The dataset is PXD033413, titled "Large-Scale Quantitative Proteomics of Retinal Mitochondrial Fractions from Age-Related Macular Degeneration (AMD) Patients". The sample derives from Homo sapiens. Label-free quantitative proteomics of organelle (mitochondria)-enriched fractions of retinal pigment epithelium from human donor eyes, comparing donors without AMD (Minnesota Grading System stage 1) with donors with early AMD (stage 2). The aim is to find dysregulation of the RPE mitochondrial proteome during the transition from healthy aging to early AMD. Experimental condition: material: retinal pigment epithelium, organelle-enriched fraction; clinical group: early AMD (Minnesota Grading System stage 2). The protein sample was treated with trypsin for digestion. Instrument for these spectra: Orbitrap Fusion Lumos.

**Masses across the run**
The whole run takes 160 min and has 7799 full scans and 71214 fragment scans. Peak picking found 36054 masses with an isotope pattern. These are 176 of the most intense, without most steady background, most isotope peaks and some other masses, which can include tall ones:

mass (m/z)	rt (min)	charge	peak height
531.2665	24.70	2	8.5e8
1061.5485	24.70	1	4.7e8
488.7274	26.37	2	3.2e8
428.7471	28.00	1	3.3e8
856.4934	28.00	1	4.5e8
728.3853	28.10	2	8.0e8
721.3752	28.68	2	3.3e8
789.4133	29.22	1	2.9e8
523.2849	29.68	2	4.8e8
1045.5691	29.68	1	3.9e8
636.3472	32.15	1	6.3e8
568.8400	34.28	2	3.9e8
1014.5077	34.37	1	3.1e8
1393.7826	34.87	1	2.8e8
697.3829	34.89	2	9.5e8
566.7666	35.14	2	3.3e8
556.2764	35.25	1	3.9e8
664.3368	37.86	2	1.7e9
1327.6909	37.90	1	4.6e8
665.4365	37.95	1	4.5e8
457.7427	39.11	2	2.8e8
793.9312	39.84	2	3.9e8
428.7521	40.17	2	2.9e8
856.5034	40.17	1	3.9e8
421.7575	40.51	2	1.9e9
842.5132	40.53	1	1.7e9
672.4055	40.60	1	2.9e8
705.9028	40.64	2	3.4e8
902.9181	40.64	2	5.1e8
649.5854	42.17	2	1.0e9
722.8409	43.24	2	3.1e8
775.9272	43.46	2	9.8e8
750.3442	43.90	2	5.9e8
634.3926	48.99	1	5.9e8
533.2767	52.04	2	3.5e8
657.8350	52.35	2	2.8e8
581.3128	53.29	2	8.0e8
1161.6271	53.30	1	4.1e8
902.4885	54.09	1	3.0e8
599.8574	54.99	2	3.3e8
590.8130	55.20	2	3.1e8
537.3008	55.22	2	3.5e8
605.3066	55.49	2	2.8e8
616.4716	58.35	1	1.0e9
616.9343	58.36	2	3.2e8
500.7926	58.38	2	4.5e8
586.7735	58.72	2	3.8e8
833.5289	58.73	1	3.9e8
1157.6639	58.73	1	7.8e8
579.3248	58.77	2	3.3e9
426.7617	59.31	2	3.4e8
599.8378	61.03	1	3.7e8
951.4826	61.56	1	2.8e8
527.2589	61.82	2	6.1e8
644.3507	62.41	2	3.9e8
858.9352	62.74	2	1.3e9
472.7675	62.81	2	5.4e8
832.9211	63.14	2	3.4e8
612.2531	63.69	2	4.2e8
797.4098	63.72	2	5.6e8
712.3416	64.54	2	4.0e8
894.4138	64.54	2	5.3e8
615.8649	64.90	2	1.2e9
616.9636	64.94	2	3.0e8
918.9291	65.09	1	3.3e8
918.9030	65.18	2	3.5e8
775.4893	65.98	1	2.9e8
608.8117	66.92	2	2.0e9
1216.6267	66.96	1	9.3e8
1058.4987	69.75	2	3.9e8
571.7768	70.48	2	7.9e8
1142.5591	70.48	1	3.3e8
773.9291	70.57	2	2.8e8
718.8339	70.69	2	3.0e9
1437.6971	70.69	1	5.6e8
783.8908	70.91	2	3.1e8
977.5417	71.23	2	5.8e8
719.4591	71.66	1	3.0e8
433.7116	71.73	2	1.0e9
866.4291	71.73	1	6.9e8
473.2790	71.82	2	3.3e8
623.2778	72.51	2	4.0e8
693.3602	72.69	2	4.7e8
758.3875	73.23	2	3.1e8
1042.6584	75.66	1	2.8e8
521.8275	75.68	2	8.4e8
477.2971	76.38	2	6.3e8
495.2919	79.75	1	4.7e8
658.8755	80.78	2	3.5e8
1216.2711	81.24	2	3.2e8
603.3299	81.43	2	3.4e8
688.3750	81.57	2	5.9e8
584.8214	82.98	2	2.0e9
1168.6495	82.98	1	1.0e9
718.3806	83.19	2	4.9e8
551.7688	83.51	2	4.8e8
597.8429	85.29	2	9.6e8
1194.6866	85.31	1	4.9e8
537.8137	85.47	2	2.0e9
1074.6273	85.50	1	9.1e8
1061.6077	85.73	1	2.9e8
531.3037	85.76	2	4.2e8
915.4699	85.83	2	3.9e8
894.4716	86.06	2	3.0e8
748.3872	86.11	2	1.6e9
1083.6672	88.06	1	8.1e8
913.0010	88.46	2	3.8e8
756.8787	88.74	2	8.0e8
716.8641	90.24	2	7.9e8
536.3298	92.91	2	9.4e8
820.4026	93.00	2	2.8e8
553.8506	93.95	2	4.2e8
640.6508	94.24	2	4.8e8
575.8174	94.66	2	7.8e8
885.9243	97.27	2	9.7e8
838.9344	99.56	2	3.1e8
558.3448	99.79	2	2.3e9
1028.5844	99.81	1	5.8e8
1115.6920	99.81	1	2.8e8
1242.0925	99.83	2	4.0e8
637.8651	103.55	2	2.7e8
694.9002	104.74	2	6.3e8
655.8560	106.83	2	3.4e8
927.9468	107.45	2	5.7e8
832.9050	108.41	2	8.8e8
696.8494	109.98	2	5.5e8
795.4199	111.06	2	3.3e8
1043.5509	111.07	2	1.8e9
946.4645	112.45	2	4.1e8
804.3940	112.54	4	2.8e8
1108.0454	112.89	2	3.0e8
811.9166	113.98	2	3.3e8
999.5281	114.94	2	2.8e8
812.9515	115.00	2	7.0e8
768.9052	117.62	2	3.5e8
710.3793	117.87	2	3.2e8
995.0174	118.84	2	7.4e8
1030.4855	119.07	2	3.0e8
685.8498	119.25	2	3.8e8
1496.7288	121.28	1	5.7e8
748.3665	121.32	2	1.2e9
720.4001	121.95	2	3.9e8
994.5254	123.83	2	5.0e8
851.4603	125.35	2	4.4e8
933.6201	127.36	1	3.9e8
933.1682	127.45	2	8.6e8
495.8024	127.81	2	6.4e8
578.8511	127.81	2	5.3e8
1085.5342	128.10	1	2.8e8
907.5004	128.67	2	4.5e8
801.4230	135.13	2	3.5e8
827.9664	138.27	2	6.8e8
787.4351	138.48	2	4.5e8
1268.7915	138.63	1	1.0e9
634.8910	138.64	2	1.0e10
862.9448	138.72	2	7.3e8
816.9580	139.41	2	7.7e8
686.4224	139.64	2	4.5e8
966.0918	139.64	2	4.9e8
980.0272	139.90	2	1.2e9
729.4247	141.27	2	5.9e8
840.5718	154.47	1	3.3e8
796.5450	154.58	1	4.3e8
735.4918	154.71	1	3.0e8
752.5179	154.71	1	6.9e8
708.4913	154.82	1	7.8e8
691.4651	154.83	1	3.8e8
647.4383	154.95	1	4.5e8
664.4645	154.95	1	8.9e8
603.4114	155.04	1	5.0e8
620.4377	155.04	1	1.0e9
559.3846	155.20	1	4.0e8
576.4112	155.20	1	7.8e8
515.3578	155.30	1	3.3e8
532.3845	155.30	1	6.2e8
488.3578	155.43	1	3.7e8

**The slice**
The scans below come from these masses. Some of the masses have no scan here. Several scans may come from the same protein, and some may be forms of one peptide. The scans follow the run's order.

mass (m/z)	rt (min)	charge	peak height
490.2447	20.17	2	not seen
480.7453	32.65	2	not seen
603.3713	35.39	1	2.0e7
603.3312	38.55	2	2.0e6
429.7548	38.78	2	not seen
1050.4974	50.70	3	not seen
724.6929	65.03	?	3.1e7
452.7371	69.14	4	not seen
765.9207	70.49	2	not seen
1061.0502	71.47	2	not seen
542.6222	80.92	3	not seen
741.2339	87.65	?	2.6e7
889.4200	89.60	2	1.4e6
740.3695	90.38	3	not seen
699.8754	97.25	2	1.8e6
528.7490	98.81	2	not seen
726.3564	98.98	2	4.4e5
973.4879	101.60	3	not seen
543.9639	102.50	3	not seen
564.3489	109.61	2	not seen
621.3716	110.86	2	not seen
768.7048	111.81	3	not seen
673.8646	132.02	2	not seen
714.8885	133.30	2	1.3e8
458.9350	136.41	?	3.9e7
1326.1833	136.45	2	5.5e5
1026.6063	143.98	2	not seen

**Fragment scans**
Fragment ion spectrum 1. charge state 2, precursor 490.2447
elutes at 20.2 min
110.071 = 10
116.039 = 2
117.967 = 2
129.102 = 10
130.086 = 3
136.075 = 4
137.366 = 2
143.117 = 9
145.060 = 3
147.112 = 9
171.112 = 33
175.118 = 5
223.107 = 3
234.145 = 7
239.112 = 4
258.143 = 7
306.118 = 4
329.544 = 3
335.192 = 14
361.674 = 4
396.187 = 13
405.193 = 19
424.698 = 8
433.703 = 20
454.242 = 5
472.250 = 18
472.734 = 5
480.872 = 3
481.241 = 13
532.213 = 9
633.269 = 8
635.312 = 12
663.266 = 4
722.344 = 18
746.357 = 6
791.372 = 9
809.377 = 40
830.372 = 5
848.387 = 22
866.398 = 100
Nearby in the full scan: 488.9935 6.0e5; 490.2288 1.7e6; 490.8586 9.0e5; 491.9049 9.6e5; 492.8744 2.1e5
Suggested sequence: LGSSYHTSK, 99%
Assigned peaks: imm(H) 110.07, y1-H2O 129.10, y1-NH3 130.09, imm(Y) 136.08, a2 143.12, internal GS 145.06, y1 147.11, b2 171.11, y2 234.15, internal HT 239.11, b3 258.14, y3 335.19, y6++ 361.67, y7-H2O++ 396.19, y7++ 405.19, y8-H2O++ 424.70, y8++ 433.70, y4-H2O 454.24, y4 472.25, p-H2O++ 481.24, y5 635.31, y6 722.34, y7-H2O 791.37, y7 809.38, y8-H2O 848.39, y8 866.40

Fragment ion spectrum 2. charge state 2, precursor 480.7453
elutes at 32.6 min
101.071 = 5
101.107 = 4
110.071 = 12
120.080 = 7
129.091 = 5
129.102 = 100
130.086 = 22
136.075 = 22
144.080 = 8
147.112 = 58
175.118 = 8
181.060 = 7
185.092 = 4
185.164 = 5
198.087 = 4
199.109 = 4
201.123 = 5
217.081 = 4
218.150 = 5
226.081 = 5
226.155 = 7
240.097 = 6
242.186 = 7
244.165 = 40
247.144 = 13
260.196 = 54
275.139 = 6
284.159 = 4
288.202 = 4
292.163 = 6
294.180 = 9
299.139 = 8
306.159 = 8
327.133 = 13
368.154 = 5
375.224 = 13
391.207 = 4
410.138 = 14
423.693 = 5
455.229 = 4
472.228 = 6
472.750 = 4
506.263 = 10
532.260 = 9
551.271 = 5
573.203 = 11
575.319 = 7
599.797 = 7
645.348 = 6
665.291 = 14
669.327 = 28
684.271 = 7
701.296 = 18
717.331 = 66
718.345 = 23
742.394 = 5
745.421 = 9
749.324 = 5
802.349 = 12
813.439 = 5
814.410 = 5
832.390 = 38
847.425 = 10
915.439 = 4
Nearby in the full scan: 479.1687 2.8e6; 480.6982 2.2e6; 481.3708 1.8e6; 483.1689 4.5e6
Suggested sequence: KYYMDLK, 99%
Assigned peaks: a1 101.11, y1-H2O 129.10, y1-NH3 130.09, imm(Y) 136.08, y1 147.11, y2-H2O 242.19, y2 260.20, b2-NH3 275.14, b2 292.16, y3 375.22, internal YMD 410.14, b3 455.23, p-NH3++ 472.23, y4 506.26, internal YYMD 573.20, y5 669.33, b5-NH3 684.27, b5 701.30, y6 832.39

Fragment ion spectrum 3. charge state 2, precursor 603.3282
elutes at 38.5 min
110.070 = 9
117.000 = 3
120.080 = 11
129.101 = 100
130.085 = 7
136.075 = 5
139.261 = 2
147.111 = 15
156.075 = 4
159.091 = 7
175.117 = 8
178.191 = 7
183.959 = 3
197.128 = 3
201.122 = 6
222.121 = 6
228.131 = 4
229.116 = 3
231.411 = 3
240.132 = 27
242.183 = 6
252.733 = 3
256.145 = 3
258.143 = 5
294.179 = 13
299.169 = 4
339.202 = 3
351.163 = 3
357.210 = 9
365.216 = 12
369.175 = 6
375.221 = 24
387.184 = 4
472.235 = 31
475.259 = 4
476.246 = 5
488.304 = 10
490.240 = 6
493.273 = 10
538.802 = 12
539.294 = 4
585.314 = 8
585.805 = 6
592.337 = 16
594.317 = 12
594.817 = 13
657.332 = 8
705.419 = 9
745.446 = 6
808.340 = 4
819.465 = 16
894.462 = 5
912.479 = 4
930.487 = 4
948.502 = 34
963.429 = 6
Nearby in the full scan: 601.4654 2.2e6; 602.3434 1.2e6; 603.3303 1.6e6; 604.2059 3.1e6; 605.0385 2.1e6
Suggested sequence: EKENLVQAFK, 99%
Assigned peaks: imm(F) 120.08, y1-H2O 129.10, y1-NH3 130.09, y1 147.11, internal NL 228.13, b2-H2O 240.13, b2 258.14, y2 294.18, internal VQA 299.17, y3 365.22, b3-H2O 369.18, b3 387.18, y4-H2O 475.26, y4-NH3 476.25, y4 493.27, y9++ 538.80, y5 592.34, p-H2O++ 594.32, p-NH3++ 594.82, y6 705.42, y7 819.47, b8-H2O 894.46, b8 912.48, y8-H2O 930.49, y8 948.50

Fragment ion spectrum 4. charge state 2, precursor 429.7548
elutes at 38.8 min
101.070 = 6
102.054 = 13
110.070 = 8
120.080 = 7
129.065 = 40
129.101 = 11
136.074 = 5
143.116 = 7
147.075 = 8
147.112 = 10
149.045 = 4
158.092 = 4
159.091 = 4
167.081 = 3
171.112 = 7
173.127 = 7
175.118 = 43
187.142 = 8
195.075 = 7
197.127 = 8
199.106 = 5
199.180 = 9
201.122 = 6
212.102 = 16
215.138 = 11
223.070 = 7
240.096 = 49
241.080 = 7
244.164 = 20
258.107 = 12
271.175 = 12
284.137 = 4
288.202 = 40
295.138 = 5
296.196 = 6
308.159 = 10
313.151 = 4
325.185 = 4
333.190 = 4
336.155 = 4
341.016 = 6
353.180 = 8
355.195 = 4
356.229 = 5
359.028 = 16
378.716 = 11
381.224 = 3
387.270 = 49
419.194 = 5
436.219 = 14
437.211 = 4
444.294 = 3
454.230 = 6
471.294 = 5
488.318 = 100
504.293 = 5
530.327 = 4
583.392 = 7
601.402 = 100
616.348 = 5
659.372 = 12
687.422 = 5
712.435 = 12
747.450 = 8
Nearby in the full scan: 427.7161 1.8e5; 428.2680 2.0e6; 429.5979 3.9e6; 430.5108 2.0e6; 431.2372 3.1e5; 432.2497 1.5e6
Suggested sequence: EQLTVIR, 99%
Assigned peaks: imm(Q) 101.07, a1 102.05, y1-NH3 158.09, internal TV-CO 173.13, y1 175.12, internal LT-CO 187.14, internal LT-H2O 197.13, internal TV 201.12, internal LT 215.14, b2-H2O 240.10, b2-NH3 241.08, b2 258.11, y2-NH3 271.18, y2 288.20, b3-H2O 353.18, y6-H2O++ 356.23, y3 387.27, b4-H2O 454.23, y4-NH3 471.29, y4 488.32, y5-H2O 583.39, y5 601.40, y6-NH3 712.44

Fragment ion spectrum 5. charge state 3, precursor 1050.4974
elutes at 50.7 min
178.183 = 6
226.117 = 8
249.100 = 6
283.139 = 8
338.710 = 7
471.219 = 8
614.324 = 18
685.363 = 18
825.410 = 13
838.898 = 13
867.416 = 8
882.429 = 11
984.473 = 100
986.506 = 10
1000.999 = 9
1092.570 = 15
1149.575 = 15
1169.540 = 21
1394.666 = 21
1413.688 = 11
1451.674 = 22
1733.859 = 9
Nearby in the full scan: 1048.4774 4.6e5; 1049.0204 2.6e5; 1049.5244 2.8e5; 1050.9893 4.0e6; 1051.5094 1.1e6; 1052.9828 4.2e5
Suggested sequence: unknown

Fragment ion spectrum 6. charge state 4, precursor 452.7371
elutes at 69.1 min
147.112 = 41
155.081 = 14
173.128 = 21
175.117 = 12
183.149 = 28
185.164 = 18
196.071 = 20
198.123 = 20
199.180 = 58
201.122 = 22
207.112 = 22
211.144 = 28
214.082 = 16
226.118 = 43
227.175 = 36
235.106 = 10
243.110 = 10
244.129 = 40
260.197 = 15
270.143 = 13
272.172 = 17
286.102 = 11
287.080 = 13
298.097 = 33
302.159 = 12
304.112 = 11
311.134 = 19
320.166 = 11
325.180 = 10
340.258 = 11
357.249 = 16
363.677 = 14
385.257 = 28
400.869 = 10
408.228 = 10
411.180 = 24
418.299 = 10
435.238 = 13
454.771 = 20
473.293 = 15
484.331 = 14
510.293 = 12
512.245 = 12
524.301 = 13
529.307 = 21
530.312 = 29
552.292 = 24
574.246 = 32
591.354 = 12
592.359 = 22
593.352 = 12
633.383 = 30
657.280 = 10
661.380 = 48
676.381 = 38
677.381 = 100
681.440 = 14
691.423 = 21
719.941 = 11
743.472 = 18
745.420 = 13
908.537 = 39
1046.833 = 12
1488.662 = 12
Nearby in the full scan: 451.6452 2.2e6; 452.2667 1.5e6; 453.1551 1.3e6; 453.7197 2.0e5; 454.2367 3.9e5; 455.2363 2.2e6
Suggested sequence: HC(+57.02)IYTPQPGFHLPLK, 99%
Assigned peaks: y1 147.11, y2 260.20, b2 298.10, y3 357.25, b3 411.18, y8++ 454.77, y9-NH3++ 510.29, b4 574.25, b5-H2O 657.28, y8 908.54

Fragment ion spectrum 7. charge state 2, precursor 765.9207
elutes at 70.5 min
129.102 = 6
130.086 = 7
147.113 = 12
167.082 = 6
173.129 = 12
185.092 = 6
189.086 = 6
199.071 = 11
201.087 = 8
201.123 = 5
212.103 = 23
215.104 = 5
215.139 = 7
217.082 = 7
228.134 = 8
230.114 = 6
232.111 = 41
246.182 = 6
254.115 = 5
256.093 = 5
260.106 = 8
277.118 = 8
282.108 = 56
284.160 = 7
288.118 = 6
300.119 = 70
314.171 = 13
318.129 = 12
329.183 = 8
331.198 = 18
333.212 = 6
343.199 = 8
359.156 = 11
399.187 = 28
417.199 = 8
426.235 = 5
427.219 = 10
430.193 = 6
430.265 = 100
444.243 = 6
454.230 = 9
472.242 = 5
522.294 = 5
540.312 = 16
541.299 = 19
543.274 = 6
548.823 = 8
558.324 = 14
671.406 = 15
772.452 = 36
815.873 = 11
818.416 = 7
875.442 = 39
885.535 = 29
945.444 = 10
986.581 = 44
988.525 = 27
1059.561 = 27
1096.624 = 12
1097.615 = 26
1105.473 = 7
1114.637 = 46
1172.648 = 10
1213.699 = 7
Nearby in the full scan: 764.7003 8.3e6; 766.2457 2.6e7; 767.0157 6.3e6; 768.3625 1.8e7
Suggested sequence: DTTVQTLTLQPSVK, 99%
Assigned peaks: y1-H2O 129.10, y1-NH3 130.09, y1 147.11, internal PS-H2O 167.08, internal TV-CO 173.13, internal PS 185.09, a2 189.09, b2-H2O 199.07, internal TV 201.12, internal TL 215.14, b2 217.08, internal VQ 228.13, y2 246.18, internal PSV 284.16, b3-H2O 300.12, b3 318.13, internal TVQ 329.18, y3 333.21, internal QTL 343.20, b4-H2O 399.19, b4 417.20, internal LQPS 426.24, y4 430.27, internal QTLT 444.24, y5-H2O 540.31, y5-NH3 541.30, y10-H2O++ 548.82, y5 558.32, y6 671.41, y7 772.45, y8 885.54, y9 986.58, y10-H2O 1096.62, y10-NH3 1097.62, y10 1114.64, y11 1213.70
Another precursor seems to contribute: ASAELALGENSEVLK/2 at m/z 765.90, with b3 230.11, b4 359.16, b5 472.24, b6 543.27, y8 875.44, y9 988.53, y10 1059.56, y11 1172.65

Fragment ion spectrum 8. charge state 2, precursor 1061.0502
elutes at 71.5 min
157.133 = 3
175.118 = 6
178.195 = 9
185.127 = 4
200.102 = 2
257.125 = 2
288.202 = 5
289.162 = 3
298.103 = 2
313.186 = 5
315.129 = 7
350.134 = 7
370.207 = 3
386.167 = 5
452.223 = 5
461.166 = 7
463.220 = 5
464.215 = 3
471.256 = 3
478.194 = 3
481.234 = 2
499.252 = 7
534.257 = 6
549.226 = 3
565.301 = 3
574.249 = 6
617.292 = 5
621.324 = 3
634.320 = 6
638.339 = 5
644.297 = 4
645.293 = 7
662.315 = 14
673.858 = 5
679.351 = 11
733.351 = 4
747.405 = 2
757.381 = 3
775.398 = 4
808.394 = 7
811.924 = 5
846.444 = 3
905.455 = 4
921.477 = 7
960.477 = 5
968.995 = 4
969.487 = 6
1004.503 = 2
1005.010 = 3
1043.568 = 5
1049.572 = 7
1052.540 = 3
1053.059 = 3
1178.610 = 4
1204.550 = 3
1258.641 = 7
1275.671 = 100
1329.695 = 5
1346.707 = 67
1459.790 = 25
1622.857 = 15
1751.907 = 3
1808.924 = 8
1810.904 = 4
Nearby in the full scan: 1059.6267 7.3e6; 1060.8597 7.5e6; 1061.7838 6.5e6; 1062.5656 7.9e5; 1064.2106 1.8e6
Suggested sequence: LAQGEYIAPEKIENIYNR, 99%
Assigned peaks: a2 157.13, y1 175.12, b2 185.13, internal AQ 200.10, internal AQG 257.13, y2 289.16, b3 313.19, internal QGE 315.13, internal GEY 350.13, b4 370.21, internal AQGE 386.17, y3 452.22, internal GEYI 463.22, a5 471.26, internal QGEY 478.19, b5-H2O 481.23, b5 499.25, y4 565.30, a6 634.32, y10++ 638.34, b6-H2O 644.30, b6-NH3 645.29, b6 662.32, y11++ 673.86, y5 679.35, a7 747.41, b7-H2O 757.38, b7 775.40, y6 808.39, y13++ 811.92, b8 846.44, y7 921.48, y16-NH3++ 960.48, y16++ 969.00, y17++ 1004.50, y17++ isotope 1005.01, y8 1049.57, p-NH3++ 1052.54, y9 1178.61, y10-NH3 1258.64, y10 1275.67, y11-NH3 1329.70, y11 1346.71, y12 1459.79, y13 1622.86, y14 1751.91, y15 1808.92

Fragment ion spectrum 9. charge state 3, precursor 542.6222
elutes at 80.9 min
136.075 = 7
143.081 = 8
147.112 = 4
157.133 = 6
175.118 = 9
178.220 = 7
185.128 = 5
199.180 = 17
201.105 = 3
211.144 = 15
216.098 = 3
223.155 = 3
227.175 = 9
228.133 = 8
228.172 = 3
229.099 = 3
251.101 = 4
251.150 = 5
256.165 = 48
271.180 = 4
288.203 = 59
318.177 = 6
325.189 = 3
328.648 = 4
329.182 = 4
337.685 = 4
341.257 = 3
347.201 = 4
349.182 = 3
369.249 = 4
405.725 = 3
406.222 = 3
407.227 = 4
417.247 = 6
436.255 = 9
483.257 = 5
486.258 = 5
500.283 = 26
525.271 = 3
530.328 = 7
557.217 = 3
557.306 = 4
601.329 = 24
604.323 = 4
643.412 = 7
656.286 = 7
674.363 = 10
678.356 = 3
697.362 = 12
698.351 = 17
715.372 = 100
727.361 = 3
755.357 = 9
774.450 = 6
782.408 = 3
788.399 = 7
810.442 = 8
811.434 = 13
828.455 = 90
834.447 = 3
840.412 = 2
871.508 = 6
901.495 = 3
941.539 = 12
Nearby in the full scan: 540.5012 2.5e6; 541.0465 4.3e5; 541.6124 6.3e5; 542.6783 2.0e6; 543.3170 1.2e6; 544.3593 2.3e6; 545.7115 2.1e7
Suggested sequence: VKD(-18.01)TDDVPMILVGNK, 15% / VKDTD(-18.01)DVPMILVGNK, 10% / VKDTDD(-18.01)VPMILVGNK, 10%
Too few site-determining ions to place the modification firmly.
Assigned peaks under the best match: y1 147.11, b2-NH3 211.14, b2 228.17, y3 318.18, b3 325.19, b6++ 328.65, y4 417.25, y8++ 436.26, y5 530.33, y6 643.41, b6 656.29, b13-H2O++ 674.36, a7 727.36, b7 755.36, y7 774.45, y8 871.51

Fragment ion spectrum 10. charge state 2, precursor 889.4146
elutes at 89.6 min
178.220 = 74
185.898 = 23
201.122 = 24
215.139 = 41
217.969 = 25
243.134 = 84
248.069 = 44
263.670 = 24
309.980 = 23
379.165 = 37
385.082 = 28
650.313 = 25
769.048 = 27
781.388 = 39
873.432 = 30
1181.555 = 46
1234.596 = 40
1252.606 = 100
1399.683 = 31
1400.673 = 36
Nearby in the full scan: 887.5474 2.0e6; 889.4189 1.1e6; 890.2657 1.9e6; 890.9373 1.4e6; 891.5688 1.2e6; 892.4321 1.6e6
Suggested sequence: IEVSQSHPAMTAFC(+57.02)SL, 90%
Assigned peaks: y2-H2O 201.12, a2 215.14, b2 243.13, internal C(+57.02)S 248.07, y3 379.17, b7 781.39, b11 1181.56, b12-H2O 1234.60, b12 1252.61, b13 1399.68

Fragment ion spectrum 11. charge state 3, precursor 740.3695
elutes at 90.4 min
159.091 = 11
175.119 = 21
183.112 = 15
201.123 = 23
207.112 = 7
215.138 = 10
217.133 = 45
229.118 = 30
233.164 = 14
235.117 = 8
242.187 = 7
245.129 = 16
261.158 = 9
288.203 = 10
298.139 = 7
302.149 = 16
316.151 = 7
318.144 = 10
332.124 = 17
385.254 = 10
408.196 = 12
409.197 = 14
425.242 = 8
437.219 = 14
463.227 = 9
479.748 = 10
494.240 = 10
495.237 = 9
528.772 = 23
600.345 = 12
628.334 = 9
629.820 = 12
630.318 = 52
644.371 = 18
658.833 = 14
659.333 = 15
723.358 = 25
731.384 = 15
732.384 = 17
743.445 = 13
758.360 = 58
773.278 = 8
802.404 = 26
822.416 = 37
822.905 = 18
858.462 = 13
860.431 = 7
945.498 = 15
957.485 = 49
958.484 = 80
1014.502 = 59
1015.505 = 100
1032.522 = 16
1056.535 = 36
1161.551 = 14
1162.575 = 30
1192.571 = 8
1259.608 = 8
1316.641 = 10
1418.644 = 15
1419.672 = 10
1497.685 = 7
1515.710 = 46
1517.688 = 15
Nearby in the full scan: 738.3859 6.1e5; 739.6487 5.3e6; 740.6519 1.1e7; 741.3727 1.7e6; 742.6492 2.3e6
Suggested sequence: LDSFIKPPEC(+57.02)SSDVNLELR, 99%
Assigned peaks: y1 175.12, a2 201.12, b2 229.12, y2 288.20, b3-H2O 298.14, b3 316.15, b4 463.23, y5 644.37, y6 743.45, y13++ 758.36, y14++ 822.42, y7 858.46, y8 945.50, y9-NH3 1015.51, y9 1032.52, y10 1192.57, y12 1418.64, y13-H2O 1497.69, y13 1515.71
Another precursor seems to contribute: YGPFGPEMTNPLR/2 at m/z 739.86, with b3 318.14, y3 385.25, y5 600.35, y6 731.38, y7 860.43, y8 957.49, y9 1014.50

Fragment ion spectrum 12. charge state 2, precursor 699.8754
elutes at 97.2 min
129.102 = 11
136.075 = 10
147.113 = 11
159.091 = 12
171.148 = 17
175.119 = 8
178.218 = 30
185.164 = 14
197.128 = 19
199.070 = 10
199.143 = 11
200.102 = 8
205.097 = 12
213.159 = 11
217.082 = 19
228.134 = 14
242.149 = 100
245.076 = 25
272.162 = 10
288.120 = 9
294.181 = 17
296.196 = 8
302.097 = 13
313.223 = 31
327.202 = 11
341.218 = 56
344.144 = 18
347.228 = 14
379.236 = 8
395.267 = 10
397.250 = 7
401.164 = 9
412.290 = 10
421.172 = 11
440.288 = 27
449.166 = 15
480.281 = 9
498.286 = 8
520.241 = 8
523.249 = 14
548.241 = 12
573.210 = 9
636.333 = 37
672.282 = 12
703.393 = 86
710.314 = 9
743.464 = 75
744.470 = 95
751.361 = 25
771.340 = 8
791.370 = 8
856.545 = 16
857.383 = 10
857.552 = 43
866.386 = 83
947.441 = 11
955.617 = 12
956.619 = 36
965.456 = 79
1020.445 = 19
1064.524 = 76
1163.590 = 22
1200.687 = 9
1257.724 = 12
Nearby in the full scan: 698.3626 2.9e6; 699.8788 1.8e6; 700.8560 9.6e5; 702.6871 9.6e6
Suggested sequence: no reliable match

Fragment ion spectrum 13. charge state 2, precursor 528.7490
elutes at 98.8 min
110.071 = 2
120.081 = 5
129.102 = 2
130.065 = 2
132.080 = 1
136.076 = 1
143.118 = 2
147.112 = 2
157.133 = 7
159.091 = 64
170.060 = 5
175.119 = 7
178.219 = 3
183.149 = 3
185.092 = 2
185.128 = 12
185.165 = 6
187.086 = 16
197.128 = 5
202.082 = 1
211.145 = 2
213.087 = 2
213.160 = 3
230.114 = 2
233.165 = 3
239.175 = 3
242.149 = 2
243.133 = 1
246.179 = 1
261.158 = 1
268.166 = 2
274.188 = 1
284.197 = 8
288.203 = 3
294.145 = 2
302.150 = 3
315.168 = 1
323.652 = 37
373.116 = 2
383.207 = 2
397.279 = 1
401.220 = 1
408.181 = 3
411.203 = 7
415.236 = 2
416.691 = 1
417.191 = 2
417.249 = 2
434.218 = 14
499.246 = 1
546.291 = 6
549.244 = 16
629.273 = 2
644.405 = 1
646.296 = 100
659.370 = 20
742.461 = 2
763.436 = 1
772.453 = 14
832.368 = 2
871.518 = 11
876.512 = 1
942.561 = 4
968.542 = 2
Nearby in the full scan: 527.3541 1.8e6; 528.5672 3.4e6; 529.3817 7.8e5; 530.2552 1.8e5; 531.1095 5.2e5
Suggested sequence: (-17.03)-QLWPDC(+57.02)VR, 99%
Assigned peaks: imm(W) 159.09, y1 175.12, internal PD-CO 185.09, a2 197.13, internal PD 213.09, y2 274.19, y5++ 323.65, internal PDC(+57.02) 373.12, a3 383.21, y6-NH3++ 408.18, b3 411.20, y6++ 416.69, y3-NH3 417.19, y3 434.22, y4 549.24, y5-NH3 629.27, y5 646.30, y6 832.37
Another precursor seems to contribute: LAVILEELR/2 at m/z 528.33, with b2 185.13, b3 284.20, y2 288.20, b4 397.28, y4 546.29, y5 659.37, y6 772.45, y7 871.52, y8 942.56

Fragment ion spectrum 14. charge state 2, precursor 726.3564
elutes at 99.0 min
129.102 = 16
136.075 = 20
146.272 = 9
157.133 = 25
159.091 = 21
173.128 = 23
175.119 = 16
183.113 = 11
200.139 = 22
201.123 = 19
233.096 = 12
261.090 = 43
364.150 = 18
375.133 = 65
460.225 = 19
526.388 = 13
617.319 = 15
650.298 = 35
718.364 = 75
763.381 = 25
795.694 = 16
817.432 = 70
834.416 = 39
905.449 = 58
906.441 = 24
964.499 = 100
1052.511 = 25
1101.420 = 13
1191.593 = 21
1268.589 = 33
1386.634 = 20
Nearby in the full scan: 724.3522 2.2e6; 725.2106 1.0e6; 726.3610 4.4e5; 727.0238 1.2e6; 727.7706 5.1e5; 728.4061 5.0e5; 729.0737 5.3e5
Suggested sequence: MENLFVTWQQR, 99%
Assigned peaks: imm(W) 159.09, internal VT-CO 173.13, y1 175.12, internal VT-H2O 183.11, internal VT 201.12, a2 233.10, b2 261.09, b3 375.13, y4 617.32, y5 718.36, y6 817.43, y7 964.50

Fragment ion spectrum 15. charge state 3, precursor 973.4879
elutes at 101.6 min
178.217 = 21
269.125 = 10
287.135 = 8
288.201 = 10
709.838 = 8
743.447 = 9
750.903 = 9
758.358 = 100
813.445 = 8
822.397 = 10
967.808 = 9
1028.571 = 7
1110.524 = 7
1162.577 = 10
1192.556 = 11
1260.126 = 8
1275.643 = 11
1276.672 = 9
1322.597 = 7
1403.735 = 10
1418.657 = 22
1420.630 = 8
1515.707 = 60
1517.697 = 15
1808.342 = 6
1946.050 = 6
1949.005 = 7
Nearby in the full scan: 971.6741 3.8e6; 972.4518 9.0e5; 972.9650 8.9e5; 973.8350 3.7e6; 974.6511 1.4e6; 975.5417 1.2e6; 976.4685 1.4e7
Relative to scan 11, this peptide measures about 699.36 Da heavier. Recurring here: scan 11's y2, y6, y10, y12, y13, y13++ and y14++. Moved by the same mass: scan 11's b4 to 1162.58 (b11 here).
Suggested sequence: GTQLGDKLDSFIKPPEC(+57.02)SSDVNLELR, 90%
Assigned peaks: b3-H2O 269.13, b3 287.14, y2 288.20, y12++ 709.84, y6 743.45, b14++ 750.90, y13++ 758.36, b8 813.45, y14++ 822.40, p-NH3+++ 967.81, b11 1162.58, y10 1192.56, y22++ 1260.13, b12 1275.64, b13 1403.74, y12 1418.66, y13 1515.71

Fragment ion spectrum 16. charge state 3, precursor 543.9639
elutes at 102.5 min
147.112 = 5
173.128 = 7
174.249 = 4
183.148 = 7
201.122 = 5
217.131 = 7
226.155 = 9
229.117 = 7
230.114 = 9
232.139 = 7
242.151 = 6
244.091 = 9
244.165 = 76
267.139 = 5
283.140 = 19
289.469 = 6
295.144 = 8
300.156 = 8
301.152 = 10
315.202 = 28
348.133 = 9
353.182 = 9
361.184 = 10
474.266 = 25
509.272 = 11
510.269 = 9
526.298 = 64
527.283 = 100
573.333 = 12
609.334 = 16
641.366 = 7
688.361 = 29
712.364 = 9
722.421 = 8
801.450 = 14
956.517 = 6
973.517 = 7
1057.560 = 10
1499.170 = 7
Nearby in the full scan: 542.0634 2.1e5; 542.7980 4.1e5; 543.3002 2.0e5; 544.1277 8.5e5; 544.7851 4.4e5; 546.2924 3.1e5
Suggested sequence: EKGNSLTVLDVLEGR, 90%
Assigned peaks: y2 232.14, y3 361.18, y4 474.27, y5 573.33, y6 688.36, b7-H2O 712.36, y7 801.45, b10 1057.56

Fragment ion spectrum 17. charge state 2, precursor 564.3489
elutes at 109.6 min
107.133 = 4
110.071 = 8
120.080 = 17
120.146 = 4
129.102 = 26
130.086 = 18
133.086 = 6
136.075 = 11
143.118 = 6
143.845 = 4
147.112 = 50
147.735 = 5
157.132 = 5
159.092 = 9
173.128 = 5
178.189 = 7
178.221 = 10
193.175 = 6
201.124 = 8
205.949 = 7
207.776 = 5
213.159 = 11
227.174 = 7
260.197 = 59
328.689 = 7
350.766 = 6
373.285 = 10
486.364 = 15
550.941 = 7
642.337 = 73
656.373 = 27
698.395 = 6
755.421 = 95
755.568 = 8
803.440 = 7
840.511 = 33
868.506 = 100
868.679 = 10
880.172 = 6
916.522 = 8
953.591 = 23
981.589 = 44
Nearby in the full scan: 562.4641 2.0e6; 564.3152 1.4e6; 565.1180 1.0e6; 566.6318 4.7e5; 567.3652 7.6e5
Suggested sequence: RAIWDLILK, 60% / RGIWELLLK, 15%
More than one peptide fits the precursor and some of the fragments.
Assigned peaks under the best match: y1-H2O 129.10, y1-NH3 130.09, y1 147.11, imm(W) 159.09, internal LI 227.17, y2 260.20, y3 373.29, y4 486.36, b5 642.34, b6 755.42, a7 840.51, b7 868.51, y8-H2O 953.59, b8 981.59

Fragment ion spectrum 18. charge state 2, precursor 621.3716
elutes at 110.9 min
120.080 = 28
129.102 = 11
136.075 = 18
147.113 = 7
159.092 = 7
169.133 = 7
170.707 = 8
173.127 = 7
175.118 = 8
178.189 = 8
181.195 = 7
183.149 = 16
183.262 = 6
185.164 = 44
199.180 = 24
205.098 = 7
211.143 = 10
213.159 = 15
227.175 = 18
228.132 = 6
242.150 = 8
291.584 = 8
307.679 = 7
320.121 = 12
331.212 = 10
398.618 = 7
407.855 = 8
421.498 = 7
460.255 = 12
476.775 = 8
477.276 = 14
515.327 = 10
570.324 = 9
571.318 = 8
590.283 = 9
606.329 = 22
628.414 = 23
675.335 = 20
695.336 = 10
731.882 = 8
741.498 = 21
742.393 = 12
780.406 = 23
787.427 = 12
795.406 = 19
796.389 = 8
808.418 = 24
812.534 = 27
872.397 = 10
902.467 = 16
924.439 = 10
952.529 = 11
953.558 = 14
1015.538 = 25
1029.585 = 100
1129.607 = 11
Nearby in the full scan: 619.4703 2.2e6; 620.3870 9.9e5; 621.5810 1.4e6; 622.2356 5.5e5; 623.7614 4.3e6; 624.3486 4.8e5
Suggested sequence: LVGC(+57.02)ALLALGVR, 99%
Assigned peaks: y1 175.12, a2 185.16, b2 213.16, internal ALG 242.15, y3 331.21, y5 515.33, y6 628.41, y7 741.50, y8 812.53, y10 1029.59

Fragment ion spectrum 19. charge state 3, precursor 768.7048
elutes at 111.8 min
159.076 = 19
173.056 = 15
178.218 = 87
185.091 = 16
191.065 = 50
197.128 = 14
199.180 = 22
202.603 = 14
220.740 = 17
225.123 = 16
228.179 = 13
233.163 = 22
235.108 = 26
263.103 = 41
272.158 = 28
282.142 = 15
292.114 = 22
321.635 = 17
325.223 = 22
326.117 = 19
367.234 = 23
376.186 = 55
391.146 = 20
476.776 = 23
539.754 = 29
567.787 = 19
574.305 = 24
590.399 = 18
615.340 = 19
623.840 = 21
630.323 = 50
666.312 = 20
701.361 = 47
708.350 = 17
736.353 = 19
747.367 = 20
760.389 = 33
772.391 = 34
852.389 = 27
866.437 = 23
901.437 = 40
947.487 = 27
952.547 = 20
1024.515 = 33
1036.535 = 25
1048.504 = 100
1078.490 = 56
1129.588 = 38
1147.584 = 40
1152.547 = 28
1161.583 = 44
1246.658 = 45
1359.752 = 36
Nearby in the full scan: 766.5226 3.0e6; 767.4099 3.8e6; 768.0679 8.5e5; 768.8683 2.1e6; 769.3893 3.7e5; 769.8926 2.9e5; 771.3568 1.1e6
Suggested sequence: KPVPPSPEDLSVIC(+57.02)FTSGTTGD, 90%
Assigned peaks: y2-H2O 173.06, y2 191.07, internal PPS 282.14, y3 292.11, b3 325.22, b11++ 574.31, b12++ 623.84, b14++ 760.39, b9 947.49, b20-H2O++ 1048.50, b11-H2O 1129.59, b11 1147.58, b12 1246.66, b13 1359.75

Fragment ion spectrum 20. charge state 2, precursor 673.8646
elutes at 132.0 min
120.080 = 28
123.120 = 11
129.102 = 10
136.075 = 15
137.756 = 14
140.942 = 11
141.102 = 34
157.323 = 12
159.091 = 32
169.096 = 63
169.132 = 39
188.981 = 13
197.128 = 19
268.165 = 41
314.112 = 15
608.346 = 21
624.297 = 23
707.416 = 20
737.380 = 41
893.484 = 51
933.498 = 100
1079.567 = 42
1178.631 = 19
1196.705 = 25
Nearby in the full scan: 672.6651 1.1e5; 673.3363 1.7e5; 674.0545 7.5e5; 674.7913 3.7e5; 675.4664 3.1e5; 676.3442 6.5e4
Suggested sequence: PAVWWVSQFVK, 99%
Assigned peaks: imm(F) 120.08, y1-H2O 129.10, a2 141.10, imm(W) 159.09, b2 169.10, b3 268.17, y5 608.35, y7 893.48, y8 1079.57, y9 1178.63

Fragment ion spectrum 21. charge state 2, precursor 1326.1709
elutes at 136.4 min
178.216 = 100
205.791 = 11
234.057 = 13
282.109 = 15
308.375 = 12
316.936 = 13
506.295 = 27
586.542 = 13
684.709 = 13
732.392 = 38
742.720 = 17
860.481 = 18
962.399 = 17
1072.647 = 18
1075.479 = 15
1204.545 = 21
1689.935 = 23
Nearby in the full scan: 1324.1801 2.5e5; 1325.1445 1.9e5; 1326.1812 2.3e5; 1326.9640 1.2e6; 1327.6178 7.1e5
Suggested sequence: GDNVYEFHLEFLDLVKPEPVYK, 90%
Assigned peaks: y4 506.30, y6 732.39, y7 860.48, b8 962.40, y9 1072.65, b9 1075.48, b10 1204.55, y14 1689.94

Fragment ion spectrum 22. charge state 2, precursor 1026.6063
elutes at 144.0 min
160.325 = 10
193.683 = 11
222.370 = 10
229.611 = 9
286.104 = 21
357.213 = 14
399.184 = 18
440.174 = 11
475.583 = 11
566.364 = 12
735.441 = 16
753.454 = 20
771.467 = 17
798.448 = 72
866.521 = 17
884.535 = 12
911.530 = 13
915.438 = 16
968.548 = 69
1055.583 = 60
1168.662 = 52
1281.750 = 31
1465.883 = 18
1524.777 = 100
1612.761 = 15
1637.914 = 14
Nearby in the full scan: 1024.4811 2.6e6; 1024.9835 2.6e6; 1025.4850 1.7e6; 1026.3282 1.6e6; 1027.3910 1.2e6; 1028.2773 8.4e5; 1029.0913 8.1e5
Suggested sequence: TTVLTAALLLSGIPAEVINR, 90%
Assigned peaks: internal LTAA 357.21, b8-H2O 753.45, b8 771.47, y7 798.45, b9-H2O 866.52, b9 884.54, y8 911.53, y9 968.55, y10 1055.58, y11 1168.66, y12 1281.75, y14 1465.88

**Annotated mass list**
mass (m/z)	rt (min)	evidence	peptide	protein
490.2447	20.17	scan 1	LGSSYHTSK	STRA6
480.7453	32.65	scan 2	KYYMDLK	PURA
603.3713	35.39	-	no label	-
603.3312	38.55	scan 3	EKENLVQAFK	DMAC2L
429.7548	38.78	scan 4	EQLTVIR	CDH3
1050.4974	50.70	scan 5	no label	-
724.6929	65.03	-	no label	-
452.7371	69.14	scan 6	HC(+57.02)IYTPQPGFHLPLK	STRA6
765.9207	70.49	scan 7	DTTVQTLTLQPSVK	VWA8
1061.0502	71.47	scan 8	LAQGEYIAPEKIENIYNR	ACSL5
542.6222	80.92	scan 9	VKD(-18.01)TDDVPMILVGNK (only a guess)	RAP1B (or a close relative), if the peptide is right
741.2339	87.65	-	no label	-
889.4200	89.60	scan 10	IEVSQSHPAMTAFC(+57.02)SL	STRA6
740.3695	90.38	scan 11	LDSFIKPPEC(+57.02)SSDVNLELR	CAMLG
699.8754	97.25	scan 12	no label	-
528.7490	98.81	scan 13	(-17.03)-QLWPDC(+57.02)VR	STRA6
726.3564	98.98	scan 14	MENLFVTWQQR	SZT2
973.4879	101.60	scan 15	GTQLGDKLDSFIKPPEC(+57.02)SSDVNLELR	CAMLG
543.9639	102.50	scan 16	EKGNSLTVLDVLEGR	VWA8
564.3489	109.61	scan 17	RAIWDLILK (uncertain)	-
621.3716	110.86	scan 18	LVGC(+57.02)ALLALGVR	CAMLG
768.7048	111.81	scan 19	KPVPPSPEDLSVIC(+57.02)FTSGTTGD	ACSL5
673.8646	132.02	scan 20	PAVWWVSQFVK	FUT8
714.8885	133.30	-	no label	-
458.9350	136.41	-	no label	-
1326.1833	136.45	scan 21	GDNVYEFHLEFLDLVKPEPVYK	HACD3
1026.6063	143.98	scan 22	TTVLTAALLLSGIPAEVINR	CAMLG

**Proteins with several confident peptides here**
- Scans 1, 6, 10 and 13: 4 peptides of Receptor for retinol uptake STRA6 (STRA6, Q9BX79). These scans cover residues 75-82, 260-268, 281-295 and 572-587 of its 667 residues.
- Scans 7 and 16: 2 peptides of von Willebrand factor A domain-containing protein 8 (VWA8, A3KMH1). These scans cover residues 810-823 and 1245-1259 of its 1905 residues.
- Scans 8 and 19: 2 peptides of Long-chain-fatty-acid--CoA ligase 5 (ACSL5, Q9ULC5). These scans cover residues 246-267 and 547-564 of its 683 residues.
- Scans 11, 15, 18 and 22: 4 peptides of Guided entry of tail-anchored proteins factor CAMLG (CAMLG, P49069). These scans cover residues 107-132, 193-204 and 240-259 of its 296 residues.